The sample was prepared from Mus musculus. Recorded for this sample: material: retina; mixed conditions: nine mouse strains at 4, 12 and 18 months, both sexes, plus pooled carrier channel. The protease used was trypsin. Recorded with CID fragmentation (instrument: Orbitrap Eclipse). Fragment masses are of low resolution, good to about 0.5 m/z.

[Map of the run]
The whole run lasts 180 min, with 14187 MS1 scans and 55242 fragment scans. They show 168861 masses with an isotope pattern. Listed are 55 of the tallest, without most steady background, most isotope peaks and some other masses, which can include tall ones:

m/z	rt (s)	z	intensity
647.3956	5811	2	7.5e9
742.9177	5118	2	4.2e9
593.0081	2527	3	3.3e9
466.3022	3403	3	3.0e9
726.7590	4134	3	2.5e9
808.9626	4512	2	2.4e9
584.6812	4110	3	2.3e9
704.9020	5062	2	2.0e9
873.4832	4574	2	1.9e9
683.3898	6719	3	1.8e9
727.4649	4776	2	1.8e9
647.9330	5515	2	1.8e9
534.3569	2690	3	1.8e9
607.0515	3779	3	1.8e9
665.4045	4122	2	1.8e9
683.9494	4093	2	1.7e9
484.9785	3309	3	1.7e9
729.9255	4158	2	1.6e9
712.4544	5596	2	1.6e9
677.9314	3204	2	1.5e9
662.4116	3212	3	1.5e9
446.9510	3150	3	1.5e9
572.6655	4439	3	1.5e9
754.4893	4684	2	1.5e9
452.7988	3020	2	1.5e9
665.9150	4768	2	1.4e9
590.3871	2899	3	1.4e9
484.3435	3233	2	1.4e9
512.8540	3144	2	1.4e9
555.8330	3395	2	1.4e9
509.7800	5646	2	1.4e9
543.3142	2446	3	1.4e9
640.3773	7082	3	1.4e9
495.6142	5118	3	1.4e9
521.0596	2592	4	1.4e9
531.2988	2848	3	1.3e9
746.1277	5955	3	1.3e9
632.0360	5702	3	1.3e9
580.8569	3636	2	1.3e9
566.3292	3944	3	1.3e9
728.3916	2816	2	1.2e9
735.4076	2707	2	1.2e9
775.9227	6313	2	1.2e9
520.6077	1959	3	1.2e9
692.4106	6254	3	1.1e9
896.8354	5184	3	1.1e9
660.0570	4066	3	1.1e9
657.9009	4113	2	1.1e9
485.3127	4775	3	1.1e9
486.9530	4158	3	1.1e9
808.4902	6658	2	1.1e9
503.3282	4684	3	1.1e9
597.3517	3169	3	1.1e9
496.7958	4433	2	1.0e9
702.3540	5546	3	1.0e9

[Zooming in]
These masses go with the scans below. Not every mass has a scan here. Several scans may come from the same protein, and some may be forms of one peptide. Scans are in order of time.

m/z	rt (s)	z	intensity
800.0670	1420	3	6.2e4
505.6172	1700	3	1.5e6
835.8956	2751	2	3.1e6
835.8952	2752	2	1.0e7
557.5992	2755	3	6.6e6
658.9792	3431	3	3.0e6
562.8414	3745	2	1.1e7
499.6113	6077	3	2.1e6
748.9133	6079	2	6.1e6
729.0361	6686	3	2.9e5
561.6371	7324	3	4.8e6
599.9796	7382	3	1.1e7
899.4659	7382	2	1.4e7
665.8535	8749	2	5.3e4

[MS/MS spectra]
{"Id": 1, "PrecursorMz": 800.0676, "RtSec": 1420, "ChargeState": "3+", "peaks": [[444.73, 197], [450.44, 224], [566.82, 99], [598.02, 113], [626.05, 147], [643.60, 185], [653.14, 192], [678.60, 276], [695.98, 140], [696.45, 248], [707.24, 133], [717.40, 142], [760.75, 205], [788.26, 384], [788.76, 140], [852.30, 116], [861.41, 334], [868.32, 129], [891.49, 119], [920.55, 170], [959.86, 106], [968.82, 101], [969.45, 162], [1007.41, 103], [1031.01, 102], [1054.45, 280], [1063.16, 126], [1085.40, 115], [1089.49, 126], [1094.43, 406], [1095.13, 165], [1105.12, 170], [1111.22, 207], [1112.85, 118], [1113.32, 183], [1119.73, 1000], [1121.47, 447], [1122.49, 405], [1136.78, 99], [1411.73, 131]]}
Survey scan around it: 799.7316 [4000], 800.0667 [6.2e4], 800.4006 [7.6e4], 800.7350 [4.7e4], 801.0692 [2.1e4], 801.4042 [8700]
Interpreted peaks: 678.60 = y6; 920.55 = y8 +NQ; 1007.41 = y9 +S; 1094.43 = y10 +S; 1411.73 = y13 +TSE; 717.40 = b3 +(+304.21)-RQQ; 653.14 = b9^2; 696.45 = b10^2 +S; 861.41 = b13^2 +SNQ; 1063.16 = b17^2; 1112.85 = b18^2 +V
Proposed sequence: (+304.21)-RQQQAATSESSNQSETSVR
Reliability: secure, 99%
Protein: E3 ubiquitin-protein ligase HUWE1 (Huwe1, Q7TMY8)

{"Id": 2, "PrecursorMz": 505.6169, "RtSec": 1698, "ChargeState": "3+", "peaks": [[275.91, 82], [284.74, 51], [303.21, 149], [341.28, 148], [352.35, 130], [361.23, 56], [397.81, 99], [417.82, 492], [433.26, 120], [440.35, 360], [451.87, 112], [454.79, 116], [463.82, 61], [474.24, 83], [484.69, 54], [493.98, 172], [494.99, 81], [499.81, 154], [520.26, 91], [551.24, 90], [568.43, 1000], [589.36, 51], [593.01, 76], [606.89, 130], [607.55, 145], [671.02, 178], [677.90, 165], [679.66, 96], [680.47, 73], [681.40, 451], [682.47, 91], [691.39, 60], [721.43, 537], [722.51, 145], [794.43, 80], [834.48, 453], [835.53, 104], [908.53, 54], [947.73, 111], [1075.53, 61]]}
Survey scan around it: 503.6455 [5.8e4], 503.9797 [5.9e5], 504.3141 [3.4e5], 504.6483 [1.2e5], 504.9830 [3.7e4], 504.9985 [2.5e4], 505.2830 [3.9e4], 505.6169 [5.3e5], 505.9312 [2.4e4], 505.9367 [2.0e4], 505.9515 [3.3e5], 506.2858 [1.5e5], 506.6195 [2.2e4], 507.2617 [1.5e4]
Interpreted peaks: 303.21 = y2 +QR; 440.35 = y3 +H; 568.43 = y4 +Q; 284.74 = y4^2; 681.40 = y5 +I; 341.28 = y5^2; 794.43 = y6 +L; 397.81 = y6^2; 908.53 = y7 +N; 454.79 = y7^2; 433.26 = b1 +(+304.21)-Q; 520.26 = b2 +S; 721.43 = b4 +SN; 361.23 = b4^2; 834.48 = b5 +L; 417.82 = b5^2; 947.73 = b6 +I; 474.24 = b6^2; 1075.53 = b7 +Q; 606.89 = b8^2 +H; 671.02 = b9^2 +Q; 551.24 = y4-NH3; 589.36 = b3-H2O; 499.81 = p-H2O^3; 682.47 = y5 13C; 722.51 = b4 13C; 835.53 = b5 13C
Proposed sequence: (+304.21)-QSSNLIQHQR
Reliability: secure, 99%
Protein: Zinc finger protein 22 (Znf22, Q9ERU3)

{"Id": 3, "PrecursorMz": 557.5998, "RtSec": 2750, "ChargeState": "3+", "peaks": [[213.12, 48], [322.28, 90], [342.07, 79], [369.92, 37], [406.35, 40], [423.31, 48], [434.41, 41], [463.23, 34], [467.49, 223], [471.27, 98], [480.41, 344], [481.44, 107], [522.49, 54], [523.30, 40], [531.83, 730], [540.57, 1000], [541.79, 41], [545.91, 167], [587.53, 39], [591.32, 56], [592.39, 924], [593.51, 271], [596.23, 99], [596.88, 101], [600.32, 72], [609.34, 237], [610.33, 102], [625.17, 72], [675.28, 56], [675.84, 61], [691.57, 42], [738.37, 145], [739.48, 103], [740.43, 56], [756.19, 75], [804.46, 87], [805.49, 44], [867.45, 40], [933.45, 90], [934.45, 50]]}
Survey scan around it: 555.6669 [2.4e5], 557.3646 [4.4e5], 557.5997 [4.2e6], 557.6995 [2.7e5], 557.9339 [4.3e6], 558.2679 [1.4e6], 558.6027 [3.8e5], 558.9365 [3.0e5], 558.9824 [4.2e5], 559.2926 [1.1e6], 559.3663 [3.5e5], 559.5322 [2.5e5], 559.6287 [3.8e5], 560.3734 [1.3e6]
Interpreted peaks: 322.28 = y2 +FR; 423.31 = y3 +T; 480.41 = y4 +G; 609.34 = y5 +E; 738.37 = y6 +E; 369.92 = y6^2; 867.45 = y7 +E; 434.41 = y7^2; 540.57 = y9^2 +PD; 406.35 = b1 +(+304.21)-T; 592.39 = b3 +GE; 804.46 = b5 +PD; 933.45 = b6 +E; 467.49 = b6^2; 531.83 = b7^2 +E; 675.28 = b10^2 +EGT; 591.32 = y5-H2O; 481.44 = y4 13C; 593.51 = b3 13C; 610.33 = y5 13C; 805.49 = b5 13C; 934.45 = b6 13C
Proposed sequence: (+304.21)-TGEPDEEEGTFR
Reliability: secure, 99%
Protein: Phospholemman (Fxyd1, Q9Z239)

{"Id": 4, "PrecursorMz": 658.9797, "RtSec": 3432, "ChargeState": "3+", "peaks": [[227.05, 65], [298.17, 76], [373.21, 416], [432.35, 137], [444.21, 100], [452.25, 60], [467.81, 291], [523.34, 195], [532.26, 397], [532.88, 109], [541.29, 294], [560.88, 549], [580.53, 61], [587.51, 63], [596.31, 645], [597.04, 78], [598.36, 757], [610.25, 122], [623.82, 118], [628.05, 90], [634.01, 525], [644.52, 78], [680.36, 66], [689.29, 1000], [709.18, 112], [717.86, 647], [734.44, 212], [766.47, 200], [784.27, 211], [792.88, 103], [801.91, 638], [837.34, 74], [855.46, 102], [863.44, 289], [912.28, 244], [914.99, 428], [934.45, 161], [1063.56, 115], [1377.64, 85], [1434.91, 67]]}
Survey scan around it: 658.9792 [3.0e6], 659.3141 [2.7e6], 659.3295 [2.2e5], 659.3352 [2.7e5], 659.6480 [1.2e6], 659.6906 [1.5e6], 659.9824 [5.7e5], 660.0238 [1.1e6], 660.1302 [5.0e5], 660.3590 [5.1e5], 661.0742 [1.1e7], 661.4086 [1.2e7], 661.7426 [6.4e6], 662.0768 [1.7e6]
Interpreted peaks: 373.21 = y4; 444.21 = y5 +A; 541.29 = y6 +P; 598.36 = y7 +G; 784.27 = y9 +DA; 855.46 = y10 +A; 734.44 = b4; 863.44 = b5 +E; 432.35 = b5^2; 934.45 = b6 +A; 467.81 = b6^2; 1063.56 = b7 +E; 532.26 = b7^2; 560.88 = b8^2 +G; 596.31 = b9^2 +A; 1377.64 = b11 +DA; 689.29 = b11^2; 717.86 = b12^2 +G; 766.47 = b13^2 +P; 801.91 = b14^2 +A; 914.99 = b16^2 +PE; 837.34 = y10-H2O; 587.51 = b9-H2O^2; 680.36 = b11-H2O^2; 792.88 = b14-H2O^2
Proposed sequence: (+304.21)-SN(+0.98)QVEAEGADAGPAPEAG
Reliability: favoured, 80%
Also possible: (+304.21)-SNQ(+0.98)VEAEGADAGPAPEAG (outside chance, 5%)
The peaks do not settle the modification site.
Protein: Peripherin-2 (Prph2, P15499)

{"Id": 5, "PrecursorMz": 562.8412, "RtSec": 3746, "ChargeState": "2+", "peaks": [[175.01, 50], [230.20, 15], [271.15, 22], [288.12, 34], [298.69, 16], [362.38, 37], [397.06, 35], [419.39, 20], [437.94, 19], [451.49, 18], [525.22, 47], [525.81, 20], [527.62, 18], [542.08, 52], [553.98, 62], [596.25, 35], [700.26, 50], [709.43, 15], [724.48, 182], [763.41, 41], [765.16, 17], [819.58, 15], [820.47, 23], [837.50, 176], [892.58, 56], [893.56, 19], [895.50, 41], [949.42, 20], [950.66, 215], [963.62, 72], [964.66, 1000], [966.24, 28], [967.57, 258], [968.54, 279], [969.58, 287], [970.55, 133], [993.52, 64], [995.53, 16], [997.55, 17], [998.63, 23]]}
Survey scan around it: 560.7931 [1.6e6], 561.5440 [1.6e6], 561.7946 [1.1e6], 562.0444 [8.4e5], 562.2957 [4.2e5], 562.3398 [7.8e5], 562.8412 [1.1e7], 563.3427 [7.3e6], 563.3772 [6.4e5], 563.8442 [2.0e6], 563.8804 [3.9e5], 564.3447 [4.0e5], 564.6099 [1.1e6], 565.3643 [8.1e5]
Interpreted peaks: 175.01 = y1 +R; 288.12 = y2 +L; 763.41 = y6; 362.38 = b1 +(+304.21)-G; 525.22 = b2 +Y; 596.25 = b3 +A; 724.48 = b4 +Q; 837.50 = b5 +I; 950.66 = b6 +L; 271.15 = y2-NH3; 820.47 = b5-NH3; 553.98 = p-H2O^2
Proposed sequence: (+304.21)-GYAQILR
Reliability: secure, 99%
Protein: Aconitate hydratase, mitochondrial (Aco2, Q99KI0)

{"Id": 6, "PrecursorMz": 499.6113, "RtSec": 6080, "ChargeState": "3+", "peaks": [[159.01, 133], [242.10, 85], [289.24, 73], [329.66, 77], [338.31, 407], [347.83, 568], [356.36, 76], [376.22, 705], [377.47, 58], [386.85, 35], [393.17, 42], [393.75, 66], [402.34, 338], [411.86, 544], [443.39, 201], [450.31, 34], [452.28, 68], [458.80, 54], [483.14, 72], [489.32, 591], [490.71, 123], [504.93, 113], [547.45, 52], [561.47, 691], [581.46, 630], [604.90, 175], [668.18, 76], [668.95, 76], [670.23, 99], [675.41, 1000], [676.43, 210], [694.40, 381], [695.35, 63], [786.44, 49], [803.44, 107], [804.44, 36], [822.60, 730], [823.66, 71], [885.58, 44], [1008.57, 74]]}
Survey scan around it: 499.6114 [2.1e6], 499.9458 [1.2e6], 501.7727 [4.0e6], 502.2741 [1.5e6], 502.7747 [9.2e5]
Interpreted peaks: 289.24 = y2 +NR; 376.22 = y3 +S; 489.32 = y4 +I; 675.41 = y5 +W; 338.31 = y5^2; 803.44 = y6 +Q; 402.34 = y6^2; 458.80 = y7^2 +I; 452.28 = b1 +(+304.21)-F; 581.46 = b2 +E; 694.40 = b3 +I; 347.83 = b3^2; 822.60 = b4 +Q; 411.86 = b4^2; 1008.57 = b5 +W; 504.93 = b5^2; 561.47 = b6^2 +I; 604.90 = b7^2 +S; 786.44 = y6-NH3; 159.01 = W immonium; 695.35 = b3 13C; 823.66 = b4 13C
Proposed sequence: (+304.21)-FEIQWISNR
Reliability: secure, 99%
Protein: Peripherin-2 (Prph2, P15499)

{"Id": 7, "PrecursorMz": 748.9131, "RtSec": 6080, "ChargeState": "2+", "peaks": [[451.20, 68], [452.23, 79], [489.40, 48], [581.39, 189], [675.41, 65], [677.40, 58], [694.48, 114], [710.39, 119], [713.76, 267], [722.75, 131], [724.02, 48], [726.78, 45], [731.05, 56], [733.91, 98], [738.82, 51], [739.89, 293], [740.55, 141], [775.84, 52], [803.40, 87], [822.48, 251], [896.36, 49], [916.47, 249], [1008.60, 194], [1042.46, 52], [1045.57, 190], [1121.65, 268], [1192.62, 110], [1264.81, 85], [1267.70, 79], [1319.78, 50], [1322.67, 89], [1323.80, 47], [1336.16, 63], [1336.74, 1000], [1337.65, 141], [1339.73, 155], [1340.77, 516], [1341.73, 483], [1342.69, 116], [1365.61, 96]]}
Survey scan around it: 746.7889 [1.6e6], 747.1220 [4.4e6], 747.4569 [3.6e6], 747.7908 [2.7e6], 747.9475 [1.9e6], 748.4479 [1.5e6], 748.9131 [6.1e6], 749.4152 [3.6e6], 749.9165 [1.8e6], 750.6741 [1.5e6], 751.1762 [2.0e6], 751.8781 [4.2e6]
The same neutral mass as scan 6, in a different charge state and at about the same time. Recurring here: that scan's b1, b2, b3, b4, b5, y4, y5 and y6.
Interpreted peaks: 489.40 = y4; 675.41 = y5 +W; 803.40 = y6 +Q; 916.47 = y7 +I; 1045.57 = y8 +E; 452.23 = b1 +(+304.21)-F; 581.39 = b2 +E; 694.48 = b3 +I; 822.48 = b4 +Q; 1008.60 = b5 +W; 1121.65 = b6 +I; 1322.67 = b8 +SN; 677.40 = b3-NH3; 739.89 = p-H2O^2; 1323.80 = b8 13C
Proposed sequence: (+304.21)-FEIQWISNR
Reliability: secure, 99%
Protein: Peripherin-2 (Prph2, P15499)

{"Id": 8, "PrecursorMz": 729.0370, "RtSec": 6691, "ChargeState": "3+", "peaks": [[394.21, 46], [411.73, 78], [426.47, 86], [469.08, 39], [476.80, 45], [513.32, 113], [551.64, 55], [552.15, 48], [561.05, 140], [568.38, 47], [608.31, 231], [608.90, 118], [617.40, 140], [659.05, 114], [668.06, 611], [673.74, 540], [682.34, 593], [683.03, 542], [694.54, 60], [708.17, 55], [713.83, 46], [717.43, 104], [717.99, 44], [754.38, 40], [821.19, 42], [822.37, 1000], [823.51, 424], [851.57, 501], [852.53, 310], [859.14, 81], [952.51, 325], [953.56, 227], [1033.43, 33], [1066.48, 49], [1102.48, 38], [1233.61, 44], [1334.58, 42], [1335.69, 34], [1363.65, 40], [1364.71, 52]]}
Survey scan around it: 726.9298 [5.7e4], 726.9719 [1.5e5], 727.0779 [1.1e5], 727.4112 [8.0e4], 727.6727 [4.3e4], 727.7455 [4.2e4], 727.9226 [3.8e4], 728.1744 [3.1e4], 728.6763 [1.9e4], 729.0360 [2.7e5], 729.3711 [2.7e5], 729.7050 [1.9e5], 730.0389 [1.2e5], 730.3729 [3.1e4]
Interpreted peaks: 469.08 = y3 +FFR; 568.38 = y4 +V; 754.38 = y6 +AD; 851.57 = y7 +P; 426.47 = y7^2; 952.51 = y8 +T; 476.80 = y8^2; 1363.65 = y12; 682.34 = y12^2; 822.37 = b4; 1033.43 = b6 +PN; 561.05 = b7^2 +S; 1233.61 = b8 +L; 617.40 = b8^2; 1334.58 = b9 +T; 668.06 = b9^2; 859.14 = b13^2; 1102.48 = b7-H2O; 608.31 = b8-H2O^2; 659.05 = b9-H2O^2; 823.51 = b4 13C; 852.53 = y7 13C; 953.56 = y8 13C; 1335.69 = b9 13C
Proposed sequence: (+304.21)-EC(+57.02)EVPNSLTPADVFFR
Reliability: secure, 99%
Protein: Nuclear pore complex protein Nup133 (Nup133, Q8R0G9)

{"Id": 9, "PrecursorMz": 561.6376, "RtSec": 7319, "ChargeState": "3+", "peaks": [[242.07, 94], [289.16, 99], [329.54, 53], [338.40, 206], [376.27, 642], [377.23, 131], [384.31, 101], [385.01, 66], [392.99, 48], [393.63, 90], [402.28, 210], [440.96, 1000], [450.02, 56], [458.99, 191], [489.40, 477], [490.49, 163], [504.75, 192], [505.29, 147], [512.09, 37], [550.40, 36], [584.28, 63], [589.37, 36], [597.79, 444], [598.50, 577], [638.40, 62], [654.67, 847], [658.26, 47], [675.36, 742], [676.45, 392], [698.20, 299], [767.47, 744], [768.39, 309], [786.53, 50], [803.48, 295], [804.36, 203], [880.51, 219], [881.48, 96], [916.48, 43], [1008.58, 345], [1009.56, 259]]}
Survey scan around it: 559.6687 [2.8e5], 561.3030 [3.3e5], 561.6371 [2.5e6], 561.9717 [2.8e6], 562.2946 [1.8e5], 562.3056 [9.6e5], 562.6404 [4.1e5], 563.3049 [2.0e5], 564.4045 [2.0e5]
Against scan 6, the neutral mass is about 186.08 Da heavier. Shared peaks include scan 6's y2, y3, y4, y5, y5^2, y6, y6^2 and y7^2. Moved by the same mass, divided by the ion's charge: that scan's b1 to 638.40 (b2 here), b2 to 767.47 (b3 here), b3 to 880.51 (b4 here), b3^2 to 440.96 (b4^2 here), b4 to 1008.58 (b5 here).
Interpreted peaks: 289.16 = y2 +NR; 376.27 = y3 +S; 489.40 = y4 +I; 675.36 = y5 +W; 338.40 = y5^2; 803.48 = y6 +Q; 402.28 = y6^2; 916.48 = y7 +I; 458.99 = y7^2; 638.40 = b2 +(+304.21)-WF; 767.47 = b3 +E; 384.31 = b3^2; 880.51 = b4 +I; 440.96 = b4^2; 1008.58 = b5 +Q; 504.75 = b5^2; 597.79 = b6^2 +W; 654.67 = b7^2 +I; 698.20 = b8^2 +S; 450.02 = y7-H2O^2; 377.23 = y3 13C; 490.49 = y4 13C; 676.45 = y5 13C; 768.39 = b3 13C; 881.48 = b4 13C; 1009.56 = b5 13C
Proposed sequence: (+304.21)-WFEIQWISNR
Reliability: secure, 99%
Protein: Peripherin-2 (Prph2, P15499)

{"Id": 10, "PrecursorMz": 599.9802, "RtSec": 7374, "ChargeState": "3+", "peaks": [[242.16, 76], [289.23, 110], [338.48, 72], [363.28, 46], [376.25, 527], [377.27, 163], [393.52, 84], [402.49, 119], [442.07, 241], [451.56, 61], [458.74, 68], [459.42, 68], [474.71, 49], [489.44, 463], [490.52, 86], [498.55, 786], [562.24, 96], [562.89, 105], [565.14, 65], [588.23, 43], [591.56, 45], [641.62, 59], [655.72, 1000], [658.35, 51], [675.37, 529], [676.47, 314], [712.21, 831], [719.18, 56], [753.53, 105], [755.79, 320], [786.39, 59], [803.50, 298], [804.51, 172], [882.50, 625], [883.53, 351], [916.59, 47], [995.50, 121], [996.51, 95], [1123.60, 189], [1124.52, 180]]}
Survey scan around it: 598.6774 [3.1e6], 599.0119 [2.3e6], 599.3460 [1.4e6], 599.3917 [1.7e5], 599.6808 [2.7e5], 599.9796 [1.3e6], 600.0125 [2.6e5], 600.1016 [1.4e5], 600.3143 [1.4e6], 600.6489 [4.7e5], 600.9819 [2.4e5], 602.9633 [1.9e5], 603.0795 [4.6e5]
Against scan 9, this peptide measures about 115.03 Da heavier. Recurring here: scan 9's y2, y3, y5, y5^2, y6, y6^2, y7 and y7^2. Shifted by that mass, divided by the ion's charge: that scan's b2 to 753.53 (b3 here), b3 to 882.50 (b4 here), b3^2 to 442.07 (b4^2 here), b4 to 995.50 (b5 here), b4^2 to 498.55 (b5^2 here).
Interpreted peaks: 289.23 = y2 +NR; 376.25 = y3 +S; 675.37 = y5 +WI; 338.48 = y5^2; 803.50 = y6 +Q; 402.49 = y6^2; 916.59 = y7 +I; 458.74 = y7^2; 753.53 = b3 +(+304.21)-DWF; 882.50 = b4 +E; 442.07 = b4^2; 995.50 = b5 +I; 498.55 = b5^2; 1123.60 = b6 +Q; 562.24 = b6^2; 655.72 = b7^2 +W; 712.21 = b8^2 +I; 755.79 = b9^2 +S; 658.35 = y5-NH3; 786.39 = y6-NH3; 393.52 = y6-H2O^2; 489.44 = y4 or b5-H2O^2; 377.27 = y3 13C; 804.51 = y6 13C; 883.53 = b4 13C; 996.51 = b5 13C
Proposed sequence: (+304.21)-DWFEIQWISNR
Reliability: secure, 99%
Protein: Peripherin-2 (Prph2, P15499)

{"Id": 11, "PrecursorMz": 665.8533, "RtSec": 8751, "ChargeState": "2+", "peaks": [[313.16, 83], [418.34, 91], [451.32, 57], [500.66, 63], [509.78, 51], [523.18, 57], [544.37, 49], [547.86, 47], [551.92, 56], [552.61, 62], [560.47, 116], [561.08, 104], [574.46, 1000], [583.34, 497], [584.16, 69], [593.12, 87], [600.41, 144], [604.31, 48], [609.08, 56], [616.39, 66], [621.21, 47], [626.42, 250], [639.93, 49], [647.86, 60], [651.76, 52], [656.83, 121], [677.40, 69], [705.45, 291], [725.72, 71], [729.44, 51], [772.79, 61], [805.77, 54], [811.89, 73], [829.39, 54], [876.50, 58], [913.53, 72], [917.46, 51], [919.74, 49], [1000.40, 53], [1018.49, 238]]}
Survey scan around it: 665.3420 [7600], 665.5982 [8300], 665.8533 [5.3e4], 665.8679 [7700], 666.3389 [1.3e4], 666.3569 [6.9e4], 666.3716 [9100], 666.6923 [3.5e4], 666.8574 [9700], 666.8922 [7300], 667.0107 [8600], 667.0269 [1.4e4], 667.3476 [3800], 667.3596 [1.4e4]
Interpreted peaks: 313.16 = y2 +FF; 626.42 = y5 +PDT; 913.53 = y7 +WT; 418.34 = b1 +(+304.21)-I; 604.31 = b2 +W; 705.45 = b3 +T; 917.46 = b5 +PD; 1018.49 = b6 +T; 677.40 = a3; 656.83 = p-H2O^2
Proposed sequence: (+304.21)-IWTPDTFF
Reliability: secure, 99%
Protein: Gamma-aminobutyric acid receptor subunit alpha-1 (Gabra1, P62812) (or a close relative)

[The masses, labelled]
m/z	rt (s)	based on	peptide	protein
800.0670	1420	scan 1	(+304.21)-RQQQAATSESSNQSETSVR	Huwe1
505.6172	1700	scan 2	(+304.21)-QSSNLIQHQR	Znf22
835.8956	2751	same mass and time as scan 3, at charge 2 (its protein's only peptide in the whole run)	(+304.21)-TGEPDEEEGTFR	Fxyd1 (rests on one peptide)
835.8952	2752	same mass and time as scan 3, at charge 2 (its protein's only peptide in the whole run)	(+304.21)-TGEPDEEEGTFR	Fxyd1 (rests on one peptide)
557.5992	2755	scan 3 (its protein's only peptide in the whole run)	(+304.21)-TGEPDEEEGTFR	Fxyd1 (rests on one peptide)
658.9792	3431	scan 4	(+304.21)-SN(+0.98)QVEAEGADAGPAPEAG (site uncertain)	Prph2
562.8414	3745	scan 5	(+304.21)-GYAQILR	Aco2
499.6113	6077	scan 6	(+304.21)-FEIQWISNR	Prph2
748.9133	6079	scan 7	(+304.21)-FEIQWISNR	Prph2
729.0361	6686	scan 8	(+304.21)-EC(+57.02)EVPNSLTPADVFFR	Nup133
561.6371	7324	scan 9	(+304.21)-WFEIQWISNR	Prph2
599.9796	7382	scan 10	(+304.21)-DWFEIQWISNR	Prph2
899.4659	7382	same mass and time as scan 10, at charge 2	(+304.21)-DWFEIQWISNR	Prph2
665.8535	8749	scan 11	(+304.21)-IWTPDTFF	Gabra1 (or a close relative)

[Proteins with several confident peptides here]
- Scans 4, 6, 7, 9 and 10: 4 peptides of Peripherin-2 (Prph2, P15499). These scans cover residues 173-183 and 329-346 of its 346 residues.